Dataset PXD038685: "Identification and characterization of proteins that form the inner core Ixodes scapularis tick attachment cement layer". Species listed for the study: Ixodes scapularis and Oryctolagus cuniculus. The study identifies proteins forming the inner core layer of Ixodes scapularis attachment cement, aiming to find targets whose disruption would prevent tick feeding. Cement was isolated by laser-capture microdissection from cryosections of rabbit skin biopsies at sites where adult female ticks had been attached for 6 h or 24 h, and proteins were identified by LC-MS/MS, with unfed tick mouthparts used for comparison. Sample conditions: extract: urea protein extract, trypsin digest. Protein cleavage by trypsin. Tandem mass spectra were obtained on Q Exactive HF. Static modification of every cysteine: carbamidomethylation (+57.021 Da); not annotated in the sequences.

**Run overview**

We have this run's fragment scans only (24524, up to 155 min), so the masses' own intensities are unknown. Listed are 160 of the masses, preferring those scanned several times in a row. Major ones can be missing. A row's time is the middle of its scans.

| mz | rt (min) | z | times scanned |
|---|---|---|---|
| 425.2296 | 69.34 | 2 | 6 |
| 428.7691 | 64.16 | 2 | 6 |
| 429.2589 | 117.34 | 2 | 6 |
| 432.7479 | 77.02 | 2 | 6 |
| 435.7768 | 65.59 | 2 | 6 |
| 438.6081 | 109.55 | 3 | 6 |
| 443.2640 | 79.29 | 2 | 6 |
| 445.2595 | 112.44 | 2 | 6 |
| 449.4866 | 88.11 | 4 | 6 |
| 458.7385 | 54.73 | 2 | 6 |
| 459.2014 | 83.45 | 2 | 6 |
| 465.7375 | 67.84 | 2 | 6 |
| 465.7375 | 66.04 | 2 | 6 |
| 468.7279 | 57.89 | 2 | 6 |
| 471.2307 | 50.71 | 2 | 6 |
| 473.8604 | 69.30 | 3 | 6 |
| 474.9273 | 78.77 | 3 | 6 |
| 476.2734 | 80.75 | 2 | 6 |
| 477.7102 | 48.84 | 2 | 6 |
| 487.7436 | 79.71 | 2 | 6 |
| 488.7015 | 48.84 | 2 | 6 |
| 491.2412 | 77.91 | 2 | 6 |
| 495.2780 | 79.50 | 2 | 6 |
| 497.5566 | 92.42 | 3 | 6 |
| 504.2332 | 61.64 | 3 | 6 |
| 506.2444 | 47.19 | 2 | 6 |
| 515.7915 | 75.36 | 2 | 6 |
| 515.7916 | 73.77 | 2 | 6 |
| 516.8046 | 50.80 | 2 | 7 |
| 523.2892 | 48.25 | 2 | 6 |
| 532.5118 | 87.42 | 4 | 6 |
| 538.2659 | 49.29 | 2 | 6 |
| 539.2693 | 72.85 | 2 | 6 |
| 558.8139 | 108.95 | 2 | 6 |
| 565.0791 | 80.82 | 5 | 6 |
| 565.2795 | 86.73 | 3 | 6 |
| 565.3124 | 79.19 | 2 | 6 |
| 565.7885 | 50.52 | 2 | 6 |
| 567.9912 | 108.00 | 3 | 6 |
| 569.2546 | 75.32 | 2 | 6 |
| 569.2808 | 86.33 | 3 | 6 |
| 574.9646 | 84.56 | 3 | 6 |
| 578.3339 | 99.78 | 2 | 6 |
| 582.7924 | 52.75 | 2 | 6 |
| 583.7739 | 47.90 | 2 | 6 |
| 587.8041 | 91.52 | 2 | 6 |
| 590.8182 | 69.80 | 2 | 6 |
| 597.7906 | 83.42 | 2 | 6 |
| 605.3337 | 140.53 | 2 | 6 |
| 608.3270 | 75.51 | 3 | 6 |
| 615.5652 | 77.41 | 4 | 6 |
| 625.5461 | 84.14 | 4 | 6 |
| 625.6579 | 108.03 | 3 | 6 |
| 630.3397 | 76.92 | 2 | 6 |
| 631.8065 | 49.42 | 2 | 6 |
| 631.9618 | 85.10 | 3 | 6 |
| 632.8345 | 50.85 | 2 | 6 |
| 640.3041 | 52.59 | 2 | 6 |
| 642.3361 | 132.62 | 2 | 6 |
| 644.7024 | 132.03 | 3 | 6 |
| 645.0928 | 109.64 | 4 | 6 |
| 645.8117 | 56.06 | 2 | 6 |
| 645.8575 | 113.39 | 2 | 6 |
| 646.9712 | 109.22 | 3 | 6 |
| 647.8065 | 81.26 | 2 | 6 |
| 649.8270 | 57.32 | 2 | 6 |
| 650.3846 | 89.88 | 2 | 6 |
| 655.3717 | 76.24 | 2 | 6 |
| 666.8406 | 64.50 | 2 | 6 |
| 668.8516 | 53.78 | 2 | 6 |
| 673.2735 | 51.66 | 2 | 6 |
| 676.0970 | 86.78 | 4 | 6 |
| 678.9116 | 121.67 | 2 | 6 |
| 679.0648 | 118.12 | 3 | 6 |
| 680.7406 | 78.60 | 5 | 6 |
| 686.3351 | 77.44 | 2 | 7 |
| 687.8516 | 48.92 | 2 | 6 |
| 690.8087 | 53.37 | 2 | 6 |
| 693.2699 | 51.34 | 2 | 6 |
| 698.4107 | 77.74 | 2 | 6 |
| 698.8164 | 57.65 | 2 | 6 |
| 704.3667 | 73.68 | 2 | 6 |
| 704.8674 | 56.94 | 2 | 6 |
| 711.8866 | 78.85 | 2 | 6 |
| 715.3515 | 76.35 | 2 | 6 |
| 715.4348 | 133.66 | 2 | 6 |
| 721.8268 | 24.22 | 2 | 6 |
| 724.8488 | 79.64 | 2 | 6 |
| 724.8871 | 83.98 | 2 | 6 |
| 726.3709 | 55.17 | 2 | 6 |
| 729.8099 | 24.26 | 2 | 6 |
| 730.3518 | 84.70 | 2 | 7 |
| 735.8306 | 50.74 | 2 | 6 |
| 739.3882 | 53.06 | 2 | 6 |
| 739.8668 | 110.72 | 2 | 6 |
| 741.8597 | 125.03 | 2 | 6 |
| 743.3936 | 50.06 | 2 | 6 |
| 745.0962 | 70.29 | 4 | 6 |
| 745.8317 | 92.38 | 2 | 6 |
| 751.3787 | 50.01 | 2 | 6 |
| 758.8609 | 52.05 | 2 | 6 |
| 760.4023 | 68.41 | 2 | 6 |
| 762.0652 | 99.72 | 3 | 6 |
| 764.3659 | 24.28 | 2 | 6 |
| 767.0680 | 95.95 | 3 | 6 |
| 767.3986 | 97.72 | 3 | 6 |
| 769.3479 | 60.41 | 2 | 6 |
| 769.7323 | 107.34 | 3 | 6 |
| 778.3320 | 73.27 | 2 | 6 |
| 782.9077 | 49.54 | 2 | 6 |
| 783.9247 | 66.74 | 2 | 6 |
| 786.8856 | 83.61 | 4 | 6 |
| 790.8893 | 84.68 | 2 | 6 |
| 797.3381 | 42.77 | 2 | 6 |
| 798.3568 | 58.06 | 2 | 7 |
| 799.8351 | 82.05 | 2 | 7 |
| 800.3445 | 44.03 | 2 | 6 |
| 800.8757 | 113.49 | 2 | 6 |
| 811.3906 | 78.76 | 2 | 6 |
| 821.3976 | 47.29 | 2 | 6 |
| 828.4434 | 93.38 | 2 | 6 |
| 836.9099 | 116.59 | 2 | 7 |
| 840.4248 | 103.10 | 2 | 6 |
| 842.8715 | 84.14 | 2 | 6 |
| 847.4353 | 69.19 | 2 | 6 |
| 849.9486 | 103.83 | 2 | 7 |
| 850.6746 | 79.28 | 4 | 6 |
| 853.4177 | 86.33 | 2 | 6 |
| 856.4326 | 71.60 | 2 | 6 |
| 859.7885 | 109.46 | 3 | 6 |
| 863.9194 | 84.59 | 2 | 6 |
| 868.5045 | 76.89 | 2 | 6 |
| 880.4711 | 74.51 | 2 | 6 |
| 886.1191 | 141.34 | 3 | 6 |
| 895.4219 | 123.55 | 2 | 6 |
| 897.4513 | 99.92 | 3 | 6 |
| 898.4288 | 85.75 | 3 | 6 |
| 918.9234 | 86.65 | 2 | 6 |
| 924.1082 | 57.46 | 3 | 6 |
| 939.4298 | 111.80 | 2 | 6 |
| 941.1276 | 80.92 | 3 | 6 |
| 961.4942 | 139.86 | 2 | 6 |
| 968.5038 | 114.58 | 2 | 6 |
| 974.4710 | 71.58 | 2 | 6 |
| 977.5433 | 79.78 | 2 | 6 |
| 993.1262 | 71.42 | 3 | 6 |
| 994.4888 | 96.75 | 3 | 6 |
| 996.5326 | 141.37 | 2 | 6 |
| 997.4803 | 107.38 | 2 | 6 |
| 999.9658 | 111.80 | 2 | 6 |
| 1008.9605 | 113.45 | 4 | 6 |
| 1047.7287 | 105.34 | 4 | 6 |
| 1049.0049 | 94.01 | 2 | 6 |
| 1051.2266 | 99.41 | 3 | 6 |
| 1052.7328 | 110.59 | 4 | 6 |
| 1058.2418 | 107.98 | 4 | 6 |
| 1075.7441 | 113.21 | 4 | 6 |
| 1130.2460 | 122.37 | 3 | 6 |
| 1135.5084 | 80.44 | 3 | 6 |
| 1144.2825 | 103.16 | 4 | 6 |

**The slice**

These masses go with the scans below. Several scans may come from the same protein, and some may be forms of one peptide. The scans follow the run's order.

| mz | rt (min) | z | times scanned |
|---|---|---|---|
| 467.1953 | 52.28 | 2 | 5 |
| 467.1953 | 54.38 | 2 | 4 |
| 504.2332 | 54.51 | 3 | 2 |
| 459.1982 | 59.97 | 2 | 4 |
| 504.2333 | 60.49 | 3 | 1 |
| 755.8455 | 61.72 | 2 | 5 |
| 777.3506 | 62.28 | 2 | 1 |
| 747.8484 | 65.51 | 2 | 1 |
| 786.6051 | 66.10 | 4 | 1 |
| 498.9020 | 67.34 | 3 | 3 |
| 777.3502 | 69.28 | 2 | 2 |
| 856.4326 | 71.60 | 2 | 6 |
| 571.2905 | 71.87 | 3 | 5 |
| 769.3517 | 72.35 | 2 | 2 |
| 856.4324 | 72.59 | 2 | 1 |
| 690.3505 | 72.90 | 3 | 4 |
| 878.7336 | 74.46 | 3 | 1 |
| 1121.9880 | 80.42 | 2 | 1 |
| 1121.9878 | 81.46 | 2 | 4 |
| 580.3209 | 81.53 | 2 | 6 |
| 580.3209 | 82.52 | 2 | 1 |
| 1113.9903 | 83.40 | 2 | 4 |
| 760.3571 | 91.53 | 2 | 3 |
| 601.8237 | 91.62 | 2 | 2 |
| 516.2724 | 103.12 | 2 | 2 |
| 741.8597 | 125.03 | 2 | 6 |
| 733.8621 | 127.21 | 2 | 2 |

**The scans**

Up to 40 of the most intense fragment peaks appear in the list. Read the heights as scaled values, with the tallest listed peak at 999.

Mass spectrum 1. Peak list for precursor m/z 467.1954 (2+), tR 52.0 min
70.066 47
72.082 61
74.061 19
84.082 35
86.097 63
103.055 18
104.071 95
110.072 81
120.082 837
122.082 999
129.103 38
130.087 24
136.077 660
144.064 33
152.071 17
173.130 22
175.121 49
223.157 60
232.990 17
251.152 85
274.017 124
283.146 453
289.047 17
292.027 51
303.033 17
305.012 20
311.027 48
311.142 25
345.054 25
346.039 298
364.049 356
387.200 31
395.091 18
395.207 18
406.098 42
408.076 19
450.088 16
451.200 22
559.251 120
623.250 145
Matches:
1. FYGDM(+15.99)ER (probable)
Source protein: Putative vitellogenin-1 (A0A4D5RGV6)
Marked peaks:
175.12	y1
451.20	y3
623.25	y5
311.14	b2
387.20	y3-CH4SO
559.25	y5-CH4SO
283.15	a2
120.08	Imm-F
136.08	Imm-Y

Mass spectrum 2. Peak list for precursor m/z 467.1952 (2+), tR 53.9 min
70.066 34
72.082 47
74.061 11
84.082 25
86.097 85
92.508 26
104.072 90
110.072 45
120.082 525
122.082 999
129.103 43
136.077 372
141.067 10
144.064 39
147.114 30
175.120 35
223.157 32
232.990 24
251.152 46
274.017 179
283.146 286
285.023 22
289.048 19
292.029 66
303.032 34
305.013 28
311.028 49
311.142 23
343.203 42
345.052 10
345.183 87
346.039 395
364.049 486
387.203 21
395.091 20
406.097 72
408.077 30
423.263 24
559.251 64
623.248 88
Same precursor as scan 1, but 2 min later. Recurring here: scan 1's b2, y1 and y5.
Matches:
1. FYGDM(+15.99)ER (favoured)
Source protein: Putative vitellogenin-1 (A0A4D5RGV6), if the peptide is right
Marked peaks:
175.12	y1
623.25	y5
311.14	b2
559.25	y5-CH4SO
283.15	a2
120.08	Imm-F
136.08	Imm-Y

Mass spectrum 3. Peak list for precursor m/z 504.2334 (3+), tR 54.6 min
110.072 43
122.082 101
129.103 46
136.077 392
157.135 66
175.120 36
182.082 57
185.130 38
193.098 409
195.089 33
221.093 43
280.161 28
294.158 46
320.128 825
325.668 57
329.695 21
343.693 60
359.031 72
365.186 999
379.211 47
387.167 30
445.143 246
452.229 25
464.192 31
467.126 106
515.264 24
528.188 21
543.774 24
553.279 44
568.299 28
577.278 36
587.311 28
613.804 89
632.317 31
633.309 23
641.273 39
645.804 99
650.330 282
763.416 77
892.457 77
Matches:
1. GYGM(+15.99)GHELPTNYR (secure)
Source protein: Putative vitellogenin-1 (A0A4D5RGV6)
Marked peaks:
175.12	y1
452.23	y3
553.28	y4
650.33	y5
325.67	y5^2+
763.42	y6
892.46	y7
515.26	y8^2+
543.77	y9^2+
645.80	y11^2+
221.09	b2
632.32	y5-H2O
633.31	y5-NH3
613.80	y11-CH4SO^2+
193.10	a2
110.07	Imm-H
136.08	Imm-Y

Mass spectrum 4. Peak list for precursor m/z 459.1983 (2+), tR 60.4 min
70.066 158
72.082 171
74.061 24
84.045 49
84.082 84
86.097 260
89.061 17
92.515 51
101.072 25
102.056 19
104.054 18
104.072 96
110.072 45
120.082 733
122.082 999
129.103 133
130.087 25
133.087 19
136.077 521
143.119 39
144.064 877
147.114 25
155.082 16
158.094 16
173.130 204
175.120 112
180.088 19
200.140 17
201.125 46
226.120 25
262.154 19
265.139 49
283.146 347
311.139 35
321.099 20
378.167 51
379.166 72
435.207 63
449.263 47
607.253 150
Relative to scan 1, this peptide measures about 15.99 Da lighter. Recurring here: scan 1's b2 and y1. Shifted by that mass: that scan's y3 to 435.21, y5 to 607.25.
Matches:
1. FYGDMER (uncertain)
Source protein: Putative vitellogenin-1 (A0A4D5RGV6), if the peptide is right
Marked peaks:
175.12	y1
435.21	y3
607.25	y5
311.14	b2
158.09	y1-NH3
283.15	a2
84.05	Imm-E-H2O
102.06	Imm-E
104.05	Imm-M
120.08	Imm-F
136.08	Imm-Y

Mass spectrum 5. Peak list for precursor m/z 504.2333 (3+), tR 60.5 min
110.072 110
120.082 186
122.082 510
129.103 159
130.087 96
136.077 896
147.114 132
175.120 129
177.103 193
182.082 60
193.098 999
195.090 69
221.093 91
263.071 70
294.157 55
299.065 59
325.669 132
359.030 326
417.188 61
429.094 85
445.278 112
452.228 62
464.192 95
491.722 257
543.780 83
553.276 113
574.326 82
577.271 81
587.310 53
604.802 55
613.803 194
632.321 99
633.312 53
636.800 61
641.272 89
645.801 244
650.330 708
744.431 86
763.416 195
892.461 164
Same precursor as scan 3, but 6 min later. Shared peaks include scan 3's y3, y4, y5, y5^2+, y6, y7, y9^2+ and y11^2+.
Matches:
1. GYGM(+15.99)GHELPTNYR (secure)
Source protein: Putative vitellogenin-1 (A0A4D5RGV6)
Marked peaks:
175.12	y1
452.23	y3
553.28	y4
650.33	y5
325.67	y5^2+
763.42	y6
892.46	y7
543.78	y9^2+
645.80	y11^2+
221.09	b2
632.32	y5-H2O
613.80	y11-CH4SO^2+
636.80	y11-H2O^2+
193.10	a2
195.09	internal GH
110.07	Imm-H
136.08	Imm-Y

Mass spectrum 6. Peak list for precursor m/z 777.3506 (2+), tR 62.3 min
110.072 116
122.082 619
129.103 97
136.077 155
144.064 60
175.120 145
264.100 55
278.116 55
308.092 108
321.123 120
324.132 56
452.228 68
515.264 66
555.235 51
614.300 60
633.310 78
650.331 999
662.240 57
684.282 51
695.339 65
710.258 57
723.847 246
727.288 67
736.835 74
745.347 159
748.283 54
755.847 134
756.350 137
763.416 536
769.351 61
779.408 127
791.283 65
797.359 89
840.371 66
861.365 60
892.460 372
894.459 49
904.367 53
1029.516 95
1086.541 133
Relative to scan 3, the neutral mass is about 43.01 Da heavier. Shared peaks include that scan's y1, y3, y5, y6, y7 and y8^2+. Moved by the same mass: scan 3's b2 to 264.10.
Matches:
1. (+43.01)-GYGM(+15.99)GHELPTNYR (probable)
Source protein: Putative vitellogenin-1 (A0A4D5RGV6)
Marked peaks:
175.12	y1
452.23	y3
650.33	y5
763.42	y6
892.46	y7
1029.52	y8
515.26	y8^2+
1086.54	y9
264.10	b2
321.12	b3
662.24	b6
791.28	b7
904.37	b8
633.31	y5-NH3
727.29	b7-CH4SO
840.37	b8-CH4SO
745.35	p-CH4SO^2+
278.12	internal NY
324.13	internal GHE
110.07	Imm-H
136.08	Imm-Y

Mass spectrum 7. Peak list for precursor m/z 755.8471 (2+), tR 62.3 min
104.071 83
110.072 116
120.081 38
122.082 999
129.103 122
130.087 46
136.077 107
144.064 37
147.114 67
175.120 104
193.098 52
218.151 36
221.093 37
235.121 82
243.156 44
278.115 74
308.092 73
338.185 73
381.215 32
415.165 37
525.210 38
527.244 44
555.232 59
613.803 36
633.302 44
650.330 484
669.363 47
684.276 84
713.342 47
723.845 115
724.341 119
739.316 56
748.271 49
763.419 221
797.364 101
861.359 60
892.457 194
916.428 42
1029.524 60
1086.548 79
Same neutral mass as scan 3, at another charge, but 8 min later. Recurring here: that scan's b2, y1, y5, y6 and y7.
Matches:
1. GYGM(+15.99)GHELPTNYR (secure)
Source protein: Putative vitellogenin-1 (A0A4D5RGV6)
Marked peaks:
175.12	y1
338.19	y2
650.33	y5
763.42	y6
892.46	y7
1029.52	y8
1086.55	y9
221.09	b2
278.12	b3
748.27	b7
861.36	b8
633.30	y5-NH3
555.23	b6-CH4SO
684.28	b7-CH4SO
797.36	b8-CH4SO
193.10	a2
723.85	p-CH4SO^2+
110.07	Imm-H
136.08	Imm-Y
724.34	p-CH4SO^2+ iso1

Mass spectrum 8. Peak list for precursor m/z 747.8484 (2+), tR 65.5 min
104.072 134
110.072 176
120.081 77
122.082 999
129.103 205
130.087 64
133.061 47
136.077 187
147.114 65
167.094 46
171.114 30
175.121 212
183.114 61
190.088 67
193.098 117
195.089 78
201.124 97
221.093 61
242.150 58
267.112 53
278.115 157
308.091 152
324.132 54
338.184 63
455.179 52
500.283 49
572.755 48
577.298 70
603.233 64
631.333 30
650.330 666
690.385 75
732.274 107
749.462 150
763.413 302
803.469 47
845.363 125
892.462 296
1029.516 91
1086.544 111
Relative to scan 5, the neutral mass is about 16.00 Da lighter. Shared peaks include scan 5's b2, y1, y5, y6 and y7.
Matches:
1. GYGMGHELPTNYR (secure)
Source protein: Putative vitellogenin-1 (A0A4D5RGV6)
Marked peaks:
175.12	y1
338.18	y2
650.33	y5
763.41	y6
892.46	y7
1029.52	y8
1086.54	y9
221.09	b2
278.12	b3
603.23	b6
732.27	b7
845.36	b8
193.10	a2
167.09	internal GH-CO
195.09	internal GH
267.11	internal HE
324.13	internal GHE
110.07	Imm-H
136.08	Imm-Y

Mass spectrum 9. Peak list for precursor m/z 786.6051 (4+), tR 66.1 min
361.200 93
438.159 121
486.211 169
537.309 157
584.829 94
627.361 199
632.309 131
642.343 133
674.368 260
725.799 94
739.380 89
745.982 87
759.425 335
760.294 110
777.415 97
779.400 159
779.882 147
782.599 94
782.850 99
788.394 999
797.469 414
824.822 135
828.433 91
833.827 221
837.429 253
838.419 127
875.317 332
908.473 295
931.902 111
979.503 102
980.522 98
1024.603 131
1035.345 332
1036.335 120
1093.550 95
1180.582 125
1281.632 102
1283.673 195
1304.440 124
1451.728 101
Matches:
1. HGYQCNDCPGDKSFPVTSNAAYHYNIK (secure)
Source protein: Putative vitellogenin-1 (A0A4D5RGV6)
Marked peaks:
537.31	y4
674.37	y5
837.43	y6
908.47	y7
979.50	y8
1093.55	y9
1180.58	y10
1281.63	y11
739.38	y13^2+
486.21	b4
760.29	b6
875.32	b7
438.16	b7^2+
1035.35	b8
1304.44	b11
833.83	b14^2+
745.98	b20^3+
632.31	y11-H2O^2+
824.82	b14-H2O^2+

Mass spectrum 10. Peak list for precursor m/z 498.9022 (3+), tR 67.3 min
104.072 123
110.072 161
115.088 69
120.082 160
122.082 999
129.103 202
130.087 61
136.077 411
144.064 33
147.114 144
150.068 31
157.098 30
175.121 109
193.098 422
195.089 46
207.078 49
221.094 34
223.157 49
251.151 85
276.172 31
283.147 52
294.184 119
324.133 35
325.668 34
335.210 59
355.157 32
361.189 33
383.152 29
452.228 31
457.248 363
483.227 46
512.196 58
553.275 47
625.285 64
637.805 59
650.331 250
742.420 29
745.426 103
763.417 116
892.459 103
The same neutral mass as scan 8, in a different charge state, but 2 min later. The peaks in common include that scan's b2, y1, y5, y6 and y7.
Matches:
1. GYGMGHELPTNYR (secure)
Source protein: Putative vitellogenin-1 (A0A4D5RGV6)
Marked peaks:
175.12	y1
452.23	y3
553.28	y4
650.33	y5
325.67	y5^2+
763.42	y6
892.46	y7
637.81	y11^2+
221.09	b2
193.10	a2
324.13	internal GHE
383.15	internal GMGH
110.07	Imm-H
136.08	Imm-Y

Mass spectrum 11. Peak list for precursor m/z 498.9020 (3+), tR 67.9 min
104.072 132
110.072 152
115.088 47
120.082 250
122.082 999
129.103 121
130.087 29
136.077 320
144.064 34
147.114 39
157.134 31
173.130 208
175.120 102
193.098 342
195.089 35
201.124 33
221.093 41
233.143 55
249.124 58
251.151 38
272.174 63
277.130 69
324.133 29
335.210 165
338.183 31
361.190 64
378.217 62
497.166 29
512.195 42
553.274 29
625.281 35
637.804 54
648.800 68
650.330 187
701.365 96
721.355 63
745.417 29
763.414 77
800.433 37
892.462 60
Same precursor as scan 10. Shared peaks include scan 10's b2, y1, y4, y5, y6, y7 and y11^2+.
Matches:
1. GYGMGHELPTNYR (secure)
Source protein: Putative vitellogenin-1 (A0A4D5RGV6)
Marked peaks:
175.12	y1
338.18	y2
553.27	y4
650.33	y5
763.41	y6
892.46	y7
637.80	y11^2+
221.09	b2
193.10	a2
324.13	internal GHE
110.07	Imm-H
136.08	Imm-Y

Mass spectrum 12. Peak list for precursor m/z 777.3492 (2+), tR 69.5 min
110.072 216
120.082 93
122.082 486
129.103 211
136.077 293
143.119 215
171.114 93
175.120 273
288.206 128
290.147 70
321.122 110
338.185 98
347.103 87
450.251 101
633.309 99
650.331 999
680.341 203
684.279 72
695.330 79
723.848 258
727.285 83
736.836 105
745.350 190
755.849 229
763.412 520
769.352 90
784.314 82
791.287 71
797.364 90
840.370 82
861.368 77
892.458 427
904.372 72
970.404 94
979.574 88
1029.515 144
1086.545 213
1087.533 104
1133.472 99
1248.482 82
The same precursor as scan 6, but 7 min later. Shared peaks include that scan's b7, b8, y1, y5, y6, y7, y8 and y9.
Matches:
1. (+43.01)-GYGM(+15.99)GHELPTNYR (probable)
Source protein: Putative vitellogenin-1 (A0A4D5RGV6)
Marked peaks:
175.12	y1
338.19	y2
650.33	y5
763.41	y6
892.46	y7
1029.52	y8
1086.55	y9
321.12	b3
791.29	b7
904.37	b8
633.31	y5-NH3
727.29	b7-CH4SO
840.37	b8-CH4SO
745.35	p-CH4SO^2+
110.07	Imm-H
136.08	Imm-Y

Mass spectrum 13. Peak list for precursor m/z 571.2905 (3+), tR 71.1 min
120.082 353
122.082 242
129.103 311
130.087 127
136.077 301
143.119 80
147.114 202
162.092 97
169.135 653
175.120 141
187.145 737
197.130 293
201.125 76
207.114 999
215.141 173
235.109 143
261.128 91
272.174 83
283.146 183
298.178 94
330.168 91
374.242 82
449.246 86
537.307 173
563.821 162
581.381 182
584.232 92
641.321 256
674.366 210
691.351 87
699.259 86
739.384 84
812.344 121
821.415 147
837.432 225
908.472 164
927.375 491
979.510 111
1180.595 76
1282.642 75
Relative to scan 9, this peptide measures about 1431.54 Da lighter. Recurring here: that scan's y4, y5, y6, y7, y8, y10 and y13^2+.
Matches:
1. SFPVTSNAAYHYNIK (secure)
Source protein: Putative vitellogenin-1 (A0A4D5RGV6)
Marked peaks:
147.11	y1
374.24	y3
537.31	y4
674.37	y5
837.43	y6
908.47	y7
979.51	y8
1180.60	y10
641.32	y11^2+
739.38	y13^2+
235.11	b2
129.10	y1-H2O
130.09	y1-NH3
207.11	a2
169.14	internal PV-CO
197.13	internal PV
201.13	internal VT
298.18	internal PVT
120.08	Imm-F
136.08	Imm-Y

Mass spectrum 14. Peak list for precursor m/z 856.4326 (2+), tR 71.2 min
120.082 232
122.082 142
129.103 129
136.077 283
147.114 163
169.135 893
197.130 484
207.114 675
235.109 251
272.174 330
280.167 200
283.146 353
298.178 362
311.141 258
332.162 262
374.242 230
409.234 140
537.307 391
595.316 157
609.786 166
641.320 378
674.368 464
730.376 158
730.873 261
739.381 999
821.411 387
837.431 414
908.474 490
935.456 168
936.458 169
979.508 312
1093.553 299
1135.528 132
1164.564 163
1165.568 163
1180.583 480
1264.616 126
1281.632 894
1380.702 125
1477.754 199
The same neutral mass as scan 13, in a different charge state and at about the same time. The peaks in common include that scan's y4, y5, y6, y7, y8, y10, y11^2+ and y13^2+.
Matches:
1. SFPVTSNAAYHYNIK (secure)
Source protein: Putative vitellogenin-1 (A0A4D5RGV6)
Marked peaks:
147.11	y1
374.24	y3
537.31	y4
674.37	y5
837.43	y6
908.47	y7
979.51	y8
1093.55	y9
1180.58	y10
1281.63	y11
641.32	y11^2+
1380.70	y12
1477.75	y13
739.38	y13^2+
235.11	b2
332.16	b3
129.10	y1-H2O
1264.62	y11-NH3
730.38	y13-H2O^2+
730.87	y13-NH3^2+
207.11	a2
169.14	internal PV-CO
197.13	internal PV
280.17	internal PVT-H2O
298.18	internal PVT
120.08	Imm-F
136.08	Imm-Y

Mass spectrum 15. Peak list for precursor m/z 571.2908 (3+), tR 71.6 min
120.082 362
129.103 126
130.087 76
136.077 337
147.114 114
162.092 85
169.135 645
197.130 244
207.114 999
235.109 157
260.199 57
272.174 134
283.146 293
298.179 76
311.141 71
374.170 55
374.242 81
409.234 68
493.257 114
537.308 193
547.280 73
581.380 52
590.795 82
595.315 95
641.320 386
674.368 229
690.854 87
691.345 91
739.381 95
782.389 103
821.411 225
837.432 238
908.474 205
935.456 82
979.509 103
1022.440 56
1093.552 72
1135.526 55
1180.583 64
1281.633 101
Same neutral mass as scan 14, in a different charge state and at about the same time. Shared peaks include that scan's y6, y7, y8, y9, y10, y11, y11^2+ and y13^2+.
Matches:
1. SFPVTSNAAYHYNIK (secure)
Source protein: Putative vitellogenin-1 (A0A4D5RGV6)
Marked peaks:
147.11	y1
260.20	y2
374.24	y3
537.31	y4
674.37	y5
837.43	y6
908.47	y7
979.51	y8
1093.55	y9
547.28	y9^2+
1180.58	y10
590.80	y10^2+
1281.63	y11
641.32	y11^2+
690.85	y12^2+
739.38	y13^2+
493.26	y13^3+
235.11	b2
129.10	y1-H2O
130.09	y1-NH3
207.11	a2
169.14	internal PV-CO
197.13	internal PV
298.18	internal PVT
374.17	internal TSNA
120.08	Imm-F
136.08	Imm-Y

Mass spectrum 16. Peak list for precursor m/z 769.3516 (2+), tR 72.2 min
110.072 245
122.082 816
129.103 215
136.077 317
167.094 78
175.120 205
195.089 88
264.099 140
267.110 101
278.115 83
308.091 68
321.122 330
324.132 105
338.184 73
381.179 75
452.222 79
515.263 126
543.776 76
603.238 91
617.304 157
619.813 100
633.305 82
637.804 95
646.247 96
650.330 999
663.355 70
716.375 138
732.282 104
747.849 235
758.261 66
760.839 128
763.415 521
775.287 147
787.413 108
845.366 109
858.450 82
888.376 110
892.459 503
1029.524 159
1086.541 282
Against scan 12, the neutral mass is about 16.00 Da lighter. Recurring here: that scan's b3, y1, y2, y5, y6, y7, y8 and y9. Shifted by that mass: that scan's b7 to 775.29, b8 to 888.38.
Matches:
1. (+43.01)-GYGMGHELPTNYR (probable)
Source protein: Putative vitellogenin-1 (A0A4D5RGV6)
Marked peaks:
175.12	y1
338.18	y2
452.22	y3
650.33	y5
763.42	y6
892.46	y7
1029.52	y8
515.26	y8^2+
1086.54	y9
543.78	y9^2+
637.80	y11^2+
264.10	b2
321.12	b3
646.25	b6
775.29	b7
888.38	b8
633.31	y5-NH3
760.84	p-NH3^2+
167.09	internal GH-CO
195.09	internal GH
267.11	internal HE
278.12	internal NY
324.13	internal GHE
110.07	Imm-H
136.08	Imm-Y

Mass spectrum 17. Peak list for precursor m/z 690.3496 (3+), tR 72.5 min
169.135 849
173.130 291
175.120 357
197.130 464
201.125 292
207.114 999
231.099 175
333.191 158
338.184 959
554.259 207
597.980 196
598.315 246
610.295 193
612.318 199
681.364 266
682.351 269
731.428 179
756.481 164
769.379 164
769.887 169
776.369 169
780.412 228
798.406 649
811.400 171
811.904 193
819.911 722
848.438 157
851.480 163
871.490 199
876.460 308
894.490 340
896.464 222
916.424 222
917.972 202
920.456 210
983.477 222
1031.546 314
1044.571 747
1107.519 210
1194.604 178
Relative to scan 14, this peptide measures about 357.18 Da heavier. Moved by the same mass, divided by the ion's charge: scan 14's y3 to 731.43 (y6 here), y4 to 894.49 (y7 here), y5 to 1031.55 (y8 here), y6 to 1194.60 (y9 here), y11^2+ to 819.91 (y14^2+ here).
Matches:
1. SFPVTSNAAYHYNIK(+43.01)GTR (favoured)
Source protein: Putative vitellogenin-1 (A0A4D5RGV6), if the peptide is right
Marked peaks:
175.12	y1
333.19	y3
731.43	y6
894.49	y7
1031.55	y8
1194.60	y9
769.38	y13^2+
819.91	y14^2+
917.97	y16^2+
612.32	y16^3+
811.40	y14-NH3^2+
207.11	a2
769.89	y13^2+ iso1
811.90	y14-NH3^2+ iso1

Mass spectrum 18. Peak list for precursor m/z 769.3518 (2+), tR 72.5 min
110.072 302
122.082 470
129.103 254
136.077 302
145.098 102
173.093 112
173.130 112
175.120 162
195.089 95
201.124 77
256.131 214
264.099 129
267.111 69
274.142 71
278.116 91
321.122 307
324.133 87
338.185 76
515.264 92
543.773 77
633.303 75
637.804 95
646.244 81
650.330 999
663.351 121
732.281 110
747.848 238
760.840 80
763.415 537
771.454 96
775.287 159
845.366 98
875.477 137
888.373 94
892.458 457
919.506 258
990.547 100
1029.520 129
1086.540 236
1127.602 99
The same precursor as scan 16 and at about the same time. The peaks in common include scan 16's y5, y6, y7, y8, y8^2+, y9, y9^2+ and y11^2+.
Matches:
1. (+43.01)-GYGMGHELPTNYR (probable)
Source protein: Putative vitellogenin-1 (A0A4D5RGV6)
Marked peaks:
175.12	y1
338.19	y2
650.33	y5
763.42	y6
892.46	y7
1029.52	y8
515.26	y8^2+
1086.54	y9
543.77	y9^2+
637.80	y11^2+
264.10	b2
321.12	b3
646.24	b6
775.29	b7
888.37	b8
633.30	y5-NH3
760.84	p-NH3^2+
195.09	internal GH
267.11	internal HE
278.12	internal NY
324.13	internal GHE
110.07	Imm-H
136.08	Imm-Y

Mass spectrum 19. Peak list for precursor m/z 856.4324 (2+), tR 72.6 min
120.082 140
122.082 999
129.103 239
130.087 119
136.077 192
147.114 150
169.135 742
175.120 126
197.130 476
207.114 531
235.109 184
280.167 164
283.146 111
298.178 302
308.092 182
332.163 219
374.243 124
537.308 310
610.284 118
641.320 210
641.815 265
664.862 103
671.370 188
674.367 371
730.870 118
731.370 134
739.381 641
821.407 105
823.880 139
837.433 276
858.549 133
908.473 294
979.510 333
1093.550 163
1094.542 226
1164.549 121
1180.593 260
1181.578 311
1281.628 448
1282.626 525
Same neutral mass as scan 15, at another charge. The peaks in common include that scan's y6, y7, y8, y9, y10, y11, y11^2+ and y13^2+.
Matches:
1. SFPVTSNAAYHYNIK (secure)
Source protein: Putative vitellogenin-1 (A0A4D5RGV6)
Marked peaks:
147.11	y1
374.24	y3
537.31	y4
674.37	y5
837.43	y6
908.47	y7
979.51	y8
1093.55	y9
1180.59	y10
1281.63	y11
641.32	y11^2+
739.38	y13^2+
235.11	b2
332.16	b3
129.10	y1-H2O
130.09	y1-NH3
730.87	y13-NH3^2+
207.11	a2
169.14	internal PV-CO
197.13	internal PV
280.17	internal PVT-H2O
298.18	internal PVT
120.08	Imm-F
136.08	Imm-Y
731.37	y13-NH3^2+ iso1
1282.63	y11 iso1

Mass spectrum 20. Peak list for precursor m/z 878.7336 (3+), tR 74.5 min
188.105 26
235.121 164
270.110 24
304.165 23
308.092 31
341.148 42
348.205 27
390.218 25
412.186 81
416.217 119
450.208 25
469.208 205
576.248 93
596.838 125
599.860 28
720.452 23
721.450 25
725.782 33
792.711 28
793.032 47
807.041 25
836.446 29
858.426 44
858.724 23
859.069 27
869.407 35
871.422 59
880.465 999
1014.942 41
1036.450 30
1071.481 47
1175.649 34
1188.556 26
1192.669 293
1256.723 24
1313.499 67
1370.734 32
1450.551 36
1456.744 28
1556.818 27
Matches:
1. (+43.01)-NTPHIFFGVKHGYQCNDCPGDK (outside chance)
2. NTPHIFFGVK(+43.01)HGYQCNDCPGDK (outside chance)
Same sequence; the site is what is uncertain.
Source protein: Putative vitellogenin-1 (A0A4D5RGV6), if the peptide is right
Marked peaks, assuming the first:
416.22	y4
576.25	y5
1313.50	y11
1450.55	y12
725.78	y12^2+
1014.94	y17^2+
1071.48	y18^2+
1188.56	y20^2+

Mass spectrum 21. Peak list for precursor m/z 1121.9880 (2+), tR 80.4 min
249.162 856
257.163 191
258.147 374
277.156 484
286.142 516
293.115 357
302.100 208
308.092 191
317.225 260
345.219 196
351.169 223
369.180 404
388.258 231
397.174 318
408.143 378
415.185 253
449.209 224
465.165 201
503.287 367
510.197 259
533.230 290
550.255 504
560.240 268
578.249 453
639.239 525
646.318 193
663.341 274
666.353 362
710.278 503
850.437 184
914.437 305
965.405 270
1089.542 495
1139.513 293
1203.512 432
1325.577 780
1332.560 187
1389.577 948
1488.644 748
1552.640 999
Matches:
1. IYEDGIYGECETM(+15.99)YDIQK (secure)
Source protein: Putative vitellogenin-1 (A0A4D5RGV6)
Marked peaks:
388.26	y3
503.29	y4
666.35	y5
914.44	y7
1203.51	y9
1332.56	y10
1389.58	y11
1552.64	y12
277.16	b2
578.25	b5
257.16	y2-H2O
258.15	y2-NH3
850.44	y7-CH4SO
1139.51	y9-CH4SO
1325.58	y11-CH4SO
1488.64	y12-CH4SO
560.24	b5-H2O
249.16	a2
550.26	a5
286.14	internal DGI
293.12	internal YE
302.10	internal EDG
408.14	internal YED
415.19	internal EDGI
449.21	internal DGIY
465.17	internal YEDG

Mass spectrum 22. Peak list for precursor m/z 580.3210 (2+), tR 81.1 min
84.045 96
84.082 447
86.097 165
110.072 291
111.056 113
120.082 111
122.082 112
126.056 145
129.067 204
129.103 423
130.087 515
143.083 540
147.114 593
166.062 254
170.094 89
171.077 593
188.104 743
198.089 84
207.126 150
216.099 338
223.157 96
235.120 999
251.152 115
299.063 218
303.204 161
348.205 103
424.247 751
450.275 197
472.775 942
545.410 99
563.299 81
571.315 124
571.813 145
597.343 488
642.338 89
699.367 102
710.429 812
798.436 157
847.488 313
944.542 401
Matches:
1. NTPHIFFGVK (secure)
Source protein: Putative vitellogenin-1 (A0A4D5RGV6)
Marked peaks:
147.11	y1
303.20	y3
450.28	y4
597.34	y5
710.43	y6
847.49	y7
424.25	y7^2+
944.54	y8
472.78	y8^2+
216.10	b2
563.30	b5
129.10	y1-H2O
130.09	y1-NH3
198.09	b2-H2O
188.10	a2
571.32	p-H2O^2+
571.81	p-NH3^2+
207.13	internal PH-CO
223.16	internal HI-CO
235.12	internal PH
251.15	internal HI
348.21	internal PHI
699.37	internal PHIFFG
84.08	Imm-K-NH3
86.10	Imm-L/I
110.07	Imm-H
120.08	Imm-F

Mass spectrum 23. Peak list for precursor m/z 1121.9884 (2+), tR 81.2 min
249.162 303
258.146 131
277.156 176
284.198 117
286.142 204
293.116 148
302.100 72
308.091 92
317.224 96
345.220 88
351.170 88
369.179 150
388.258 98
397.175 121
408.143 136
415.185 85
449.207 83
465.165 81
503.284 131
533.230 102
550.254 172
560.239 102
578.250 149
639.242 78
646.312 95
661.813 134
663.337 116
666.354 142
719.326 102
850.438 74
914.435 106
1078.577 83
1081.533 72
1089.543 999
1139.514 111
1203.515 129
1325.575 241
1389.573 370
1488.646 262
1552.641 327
The same precursor as scan 21. Recurring here: that scan's b5, y3, y4, y5, y7, y9, y11 and y12.
Matches:
1. IYEDGIYGECETM(+15.99)YDIQK (secure)
Source protein: Putative vitellogenin-1 (A0A4D5RGV6)
Marked peaks:
388.26	y3
503.28	y4
666.35	y5
914.44	y7
1203.52	y9
1389.57	y11
1552.64	y12
277.16	b2
578.25	b5
258.15	y2-NH3
850.44	y7-CH4SO
1139.51	y9-CH4SO
1325.58	y11-CH4SO
1488.65	y12-CH4SO
560.24	b5-H2O
249.16	a2
550.25	a5
286.14	internal DGI
302.10	internal EDG
408.14	internal YED
415.19	internal EDGI
449.21	internal DGIY
465.17	internal YEDG

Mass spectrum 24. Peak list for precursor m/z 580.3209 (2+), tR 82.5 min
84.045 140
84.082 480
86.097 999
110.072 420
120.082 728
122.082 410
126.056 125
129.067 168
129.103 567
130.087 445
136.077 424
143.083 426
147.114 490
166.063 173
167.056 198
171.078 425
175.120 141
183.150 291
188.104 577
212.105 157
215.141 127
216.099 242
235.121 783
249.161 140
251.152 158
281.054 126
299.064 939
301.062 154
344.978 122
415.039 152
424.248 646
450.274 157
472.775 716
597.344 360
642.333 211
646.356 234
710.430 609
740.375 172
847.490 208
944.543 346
The same precursor as scan 22. Shared peaks include that scan's y1, y4, y5, y6, y7, y7^2+, y8 and y8^2+.
Matches:
1. NTPHIFFGVK (secure)
Source protein: Putative vitellogenin-1 (A0A4D5RGV6)
Marked peaks:
147.11	y1
450.27	y4
597.34	y5
710.43	y6
847.49	y7
424.25	y7^2+
944.54	y8
472.78	y8^2+
216.10	b2
129.10	y1-H2O
130.09	y1-NH3
188.10	a2
235.12	internal PH
251.15	internal HI
84.08	Imm-K-NH3
86.10	Imm-L/I
110.07	Imm-H
120.08	Imm-F

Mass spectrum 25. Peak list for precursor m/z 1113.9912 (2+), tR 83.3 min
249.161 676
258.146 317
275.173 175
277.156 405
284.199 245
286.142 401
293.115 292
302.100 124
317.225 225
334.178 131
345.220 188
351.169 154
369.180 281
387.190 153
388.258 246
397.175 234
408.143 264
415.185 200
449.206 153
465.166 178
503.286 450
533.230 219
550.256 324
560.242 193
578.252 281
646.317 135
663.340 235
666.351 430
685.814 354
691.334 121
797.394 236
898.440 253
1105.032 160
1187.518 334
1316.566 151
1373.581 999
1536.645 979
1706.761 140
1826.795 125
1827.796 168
Relative to scan 21, the neutral mass is about 15.99 Da lighter. The peaks in common include that scan's b2, b5, y3, y4 and y5. Moved by the same mass: scan 21's y7 to 898.44, y9 to 1187.52, y10 to 1316.57, y11 to 1373.58, y12 to 1536.65.
Matches:
1. IYEDGIYGECETMYDIQK (secure)
Source protein: Putative vitellogenin-1 (A0A4D5RGV6)
Marked peaks:
275.17	y2
388.26	y3
503.29	y4
666.35	y5
797.39	y6
898.44	y7
1187.52	y9
1316.57	y10
1373.58	y11
1536.65	y12
1706.76	y14
277.16	b2
578.25	b5
691.33	b6
258.15	y2-NH3
560.24	b5-H2O
249.16	a2
550.26	a5
663.34	a6
286.14	internal DGI
293.12	internal YE
302.10	internal EDG
334.18	internal GIY
408.14	internal YED
415.19	internal EDGI
449.21	internal DGIY
465.17	internal YEDG

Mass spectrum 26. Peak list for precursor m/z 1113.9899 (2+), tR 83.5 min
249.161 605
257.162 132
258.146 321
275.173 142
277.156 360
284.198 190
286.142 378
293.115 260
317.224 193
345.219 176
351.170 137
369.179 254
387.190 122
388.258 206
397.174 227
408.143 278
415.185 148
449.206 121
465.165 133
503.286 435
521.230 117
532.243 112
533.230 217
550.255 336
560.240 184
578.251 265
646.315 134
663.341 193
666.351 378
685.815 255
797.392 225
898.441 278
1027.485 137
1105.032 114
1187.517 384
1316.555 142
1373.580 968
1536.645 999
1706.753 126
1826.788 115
Same precursor as scan 25 and at about the same time. Shared peaks include that scan's y5, y6, y7, y9, y10, y11, y12 and y14.
Matches:
1. IYEDGIYGECETMYDIQK (secure)
Source protein: Putative vitellogenin-1 (A0A4D5RGV6)
Marked peaks:
275.17	y2
388.26	y3
503.29	y4
666.35	y5
797.39	y6
898.44	y7
1027.49	y8
1187.52	y9
1316.56	y10
1373.58	y11
1536.65	y12
1706.75	y14
277.16	b2
521.23	b4
578.25	b5
257.16	y2-H2O
258.15	y2-NH3
560.24	b5-H2O
249.16	a2
550.26	a5
286.14	internal DGI
293.12	internal YE
408.14	internal YED
415.19	internal EDGI
449.21	internal DGIY
465.17	internal YEDG

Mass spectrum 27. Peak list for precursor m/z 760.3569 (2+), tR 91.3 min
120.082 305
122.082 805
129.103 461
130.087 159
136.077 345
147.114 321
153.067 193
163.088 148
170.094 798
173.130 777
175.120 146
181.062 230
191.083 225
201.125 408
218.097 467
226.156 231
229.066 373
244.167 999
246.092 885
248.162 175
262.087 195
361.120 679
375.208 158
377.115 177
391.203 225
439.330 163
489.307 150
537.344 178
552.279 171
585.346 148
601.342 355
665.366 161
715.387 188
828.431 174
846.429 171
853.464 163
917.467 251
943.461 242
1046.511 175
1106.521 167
Matches:
1. NMDLEAMNPIM(+15.99)PK (probable)
Source protein: Putative vitellogenin-1 (A0A4D5RGV6)
Marked peaks:
147.11	y1
244.17	y2
391.20	y3
601.34	y5
715.39	y6
846.43	y7
917.47	y8
1046.51	y9
246.09	b2
361.12	b3
129.10	y1-H2O
130.09	y1-NH3
226.16	y2-H2O
537.34	y5-CH4SO
853.46	y8-CH4SO
229.07	b2-NH3
218.10	a2

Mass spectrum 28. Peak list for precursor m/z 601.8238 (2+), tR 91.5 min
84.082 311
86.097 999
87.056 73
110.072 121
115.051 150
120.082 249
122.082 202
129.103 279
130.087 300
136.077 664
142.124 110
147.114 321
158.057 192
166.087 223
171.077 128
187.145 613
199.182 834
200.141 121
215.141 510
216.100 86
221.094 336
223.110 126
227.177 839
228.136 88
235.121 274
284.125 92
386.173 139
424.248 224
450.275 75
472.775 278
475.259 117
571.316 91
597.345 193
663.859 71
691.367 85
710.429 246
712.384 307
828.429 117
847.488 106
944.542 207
Against scan 22, this peptide measures about 43.01 Da heavier. Shared peaks include scan 22's y1, y4, y5, y6, y7, y7^2+, y8 and y8^2+.
Matches:
1. (+43.01)-NTPHIFFGVK (probable)
Source protein: Putative vitellogenin-1 (A0A4D5RGV6)
Marked peaks:
147.11	y1
450.28	y4
597.35	y5
710.43	y6
847.49	y7
424.25	y7^2+
944.54	y8
472.78	y8^2+
158.06	b1
129.10	y1-H2O
130.09	y1-NH3
84.08	Imm-K-NH3
86.10	Imm-L/I
87.06	Imm-N
110.07	Imm-H
120.08	Imm-F

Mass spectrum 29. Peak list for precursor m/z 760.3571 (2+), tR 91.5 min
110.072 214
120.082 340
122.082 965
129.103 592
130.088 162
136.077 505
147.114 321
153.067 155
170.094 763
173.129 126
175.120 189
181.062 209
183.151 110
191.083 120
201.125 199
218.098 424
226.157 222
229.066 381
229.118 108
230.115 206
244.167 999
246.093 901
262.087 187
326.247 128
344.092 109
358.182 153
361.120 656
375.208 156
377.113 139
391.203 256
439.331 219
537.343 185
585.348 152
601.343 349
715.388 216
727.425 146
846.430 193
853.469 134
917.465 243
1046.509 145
The same precursor as scan 27 and at about the same time. The peaks in common include scan 27's y1, y2, y3, y5, y6, y7, y8 and y9.
Matches:
1. NMDLEAMNPIM(+15.99)PK (favoured)
2. NMDLEAM(+15.99)NPIMPK (outside chance)
Same sequence; the site is what is uncertain.
Source protein: Putative vitellogenin-1 (A0A4D5RGV6)
Marked peaks, assuming the first:
147.11	y1
244.17	y2
391.20	y3
601.34	y5
715.39	y6
846.43	y7
917.47	y8
1046.51	y9
246.09	b2
361.12	b3
129.10	y1-H2O
130.09	y1-NH3
226.16	y2-H2O
537.34	y5-CH4SO
853.47	y8-CH4SO
229.07	b2-NH3
344.09	b3-NH3
218.10	a2
201.13	internal DL-CO
229.12	internal DL
358.18	internal PIM(+15.99)

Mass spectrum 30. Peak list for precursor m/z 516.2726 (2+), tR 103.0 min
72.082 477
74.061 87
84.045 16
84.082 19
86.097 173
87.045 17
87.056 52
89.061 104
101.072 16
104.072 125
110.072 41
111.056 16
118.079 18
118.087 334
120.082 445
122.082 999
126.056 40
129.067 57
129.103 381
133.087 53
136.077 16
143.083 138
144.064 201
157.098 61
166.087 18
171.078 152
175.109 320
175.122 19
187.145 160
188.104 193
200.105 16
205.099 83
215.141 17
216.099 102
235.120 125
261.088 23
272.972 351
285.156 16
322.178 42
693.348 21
Compared with scan 22, the neutral mass is about 128.10 Da lighter. Shared peaks include that scan's b2. Moved by the same mass: that scan's y3 to 175.11 (y2 here), y4 to 322.18 (y3 here).
Matches:
1. NTPHIFFGV (probable)
Source protein: Putative vitellogenin-1 (A0A4D5RGV6)
Marked peaks:
118.09	y1
175.11	y2
322.18	y3
216.10	b2
157.10	y2-H2O
693.35	b6-NH3
87.06	a1
188.10	a2
285.16	a3
72.08	Imm-V
74.06	Imm-T
86.10	Imm-L/I
110.07	Imm-H
120.08	Imm-F

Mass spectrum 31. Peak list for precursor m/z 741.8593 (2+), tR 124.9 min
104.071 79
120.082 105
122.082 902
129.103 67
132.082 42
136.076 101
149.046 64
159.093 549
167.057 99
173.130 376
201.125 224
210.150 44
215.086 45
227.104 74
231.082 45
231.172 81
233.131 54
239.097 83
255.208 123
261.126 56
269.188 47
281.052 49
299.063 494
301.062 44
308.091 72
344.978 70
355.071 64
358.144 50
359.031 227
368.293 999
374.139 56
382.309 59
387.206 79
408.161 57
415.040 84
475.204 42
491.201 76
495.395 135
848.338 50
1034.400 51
Matches: no confident match

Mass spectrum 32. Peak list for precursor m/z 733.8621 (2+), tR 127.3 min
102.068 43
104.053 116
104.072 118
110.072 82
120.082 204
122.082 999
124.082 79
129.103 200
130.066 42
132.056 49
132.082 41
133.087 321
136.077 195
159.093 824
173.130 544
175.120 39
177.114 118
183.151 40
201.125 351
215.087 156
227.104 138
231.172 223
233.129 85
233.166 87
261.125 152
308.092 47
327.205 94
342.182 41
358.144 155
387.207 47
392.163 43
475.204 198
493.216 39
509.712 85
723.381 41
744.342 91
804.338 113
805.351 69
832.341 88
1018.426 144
Matches:
1. TVWPEMPYMTVL (uncertain)
Source protein: Putative vitellogenin-1 (A0A4D5RGV6), if the peptide is right
Marked peaks:
231.17	y2
723.38	y6
201.13	b2
387.21	b3
744.34	b6
173.13	a2
358.14	internal PEM
392.16	internal MPY
493.22	internal PYMT
104.05	Imm-M
136.08	Imm-Y
159.09	Imm-W

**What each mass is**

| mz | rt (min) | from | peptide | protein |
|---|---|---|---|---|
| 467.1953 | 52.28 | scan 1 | FYGDM(+15.99)ER | Putative vitellogenin-1 (A0A4D5RGV6) |
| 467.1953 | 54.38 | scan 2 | FYGDM(+15.99)ER (uncertain) | Putative vitellogenin-1 (A0A4D5RGV6), if the peptide is right |
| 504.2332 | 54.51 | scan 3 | GYGM(+15.99)GHELPTNYR | Putative vitellogenin-1 (A0A4D5RGV6) |
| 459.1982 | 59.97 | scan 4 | FYGDMER (uncertain) | Putative vitellogenin-1 (A0A4D5RGV6), if the peptide is right |
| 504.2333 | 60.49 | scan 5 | GYGM(+15.99)GHELPTNYR | Putative vitellogenin-1 (A0A4D5RGV6) |
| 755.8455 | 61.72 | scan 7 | GYGM(+15.99)GHELPTNYR | Putative vitellogenin-1 (A0A4D5RGV6) |
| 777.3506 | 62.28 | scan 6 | (+43.01)-GYGM(+15.99)GHELPTNYR | Putative vitellogenin-1 (A0A4D5RGV6) |
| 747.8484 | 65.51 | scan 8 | GYGMGHELPTNYR | Putative vitellogenin-1 (A0A4D5RGV6) |
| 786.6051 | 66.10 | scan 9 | HGYQCNDCPGDKSFPVTSNAAYHYNIK | Putative vitellogenin-1 (A0A4D5RGV6) |
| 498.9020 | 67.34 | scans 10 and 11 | GYGMGHELPTNYR | Putative vitellogenin-1 (A0A4D5RGV6) |
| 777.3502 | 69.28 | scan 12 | (+43.01)-GYGM(+15.99)GHELPTNYR | Putative vitellogenin-1 (A0A4D5RGV6) |
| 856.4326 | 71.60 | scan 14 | SFPVTSNAAYHYNIK | Putative vitellogenin-1 (A0A4D5RGV6) |
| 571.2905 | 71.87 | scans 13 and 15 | SFPVTSNAAYHYNIK | Putative vitellogenin-1 (A0A4D5RGV6) |
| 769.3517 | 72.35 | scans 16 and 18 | (+43.01)-GYGMGHELPTNYR | Putative vitellogenin-1 (A0A4D5RGV6) |
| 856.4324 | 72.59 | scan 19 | SFPVTSNAAYHYNIK | Putative vitellogenin-1 (A0A4D5RGV6) |
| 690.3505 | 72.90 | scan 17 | SFPVTSNAAYHYNIK(+43.01)GTR (uncertain) | Putative vitellogenin-1 (A0A4D5RGV6), if the peptide is right |
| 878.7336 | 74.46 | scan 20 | (+43.01)-NTPHIFFGVKHGYQCNDCPGDK (only a guess) | Putative vitellogenin-1 (A0A4D5RGV6), if the peptide is right |
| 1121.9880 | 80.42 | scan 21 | IYEDGIYGECETM(+15.99)YDIQK | Putative vitellogenin-1 (A0A4D5RGV6) |
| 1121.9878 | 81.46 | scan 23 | IYEDGIYGECETM(+15.99)YDIQK | Putative vitellogenin-1 (A0A4D5RGV6) |
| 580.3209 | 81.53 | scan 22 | NTPHIFFGVK | Putative vitellogenin-1 (A0A4D5RGV6) |
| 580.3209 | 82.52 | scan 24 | NTPHIFFGVK | Putative vitellogenin-1 (A0A4D5RGV6) |
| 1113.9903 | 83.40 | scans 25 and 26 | IYEDGIYGECETMYDIQK | Putative vitellogenin-1 (A0A4D5RGV6) |
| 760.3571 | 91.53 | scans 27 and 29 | NMDLEAMNPIM(+15.99)PK | Putative vitellogenin-1 (A0A4D5RGV6) |
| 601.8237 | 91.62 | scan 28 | (+43.01)-NTPHIFFGVK | Putative vitellogenin-1 (A0A4D5RGV6) |
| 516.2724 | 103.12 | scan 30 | NTPHIFFGV | Putative vitellogenin-1 (A0A4D5RGV6) |
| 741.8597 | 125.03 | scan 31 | unknown | - |
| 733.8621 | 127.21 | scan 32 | TVWPEMPYMTVL (uncertain) | Putative vitellogenin-1 (A0A4D5RGV6), if the peptide is right |

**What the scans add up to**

- Scans 1, 3, 5, 6, 7, 8, 9, 10, 11, 12, 13, 14, 15, 16, 18, 19, 21, 22, 23, 24, 25, 26, 27, 28, 29 and 30: 8 peptides of Putative vitellogenin-1 (A0A4D5RGV6). These scans cover residues 140-152, 156-193 and 218-254 of its 1693 residues. Scans 2, 4, 17, 20 and 32 may belong here too.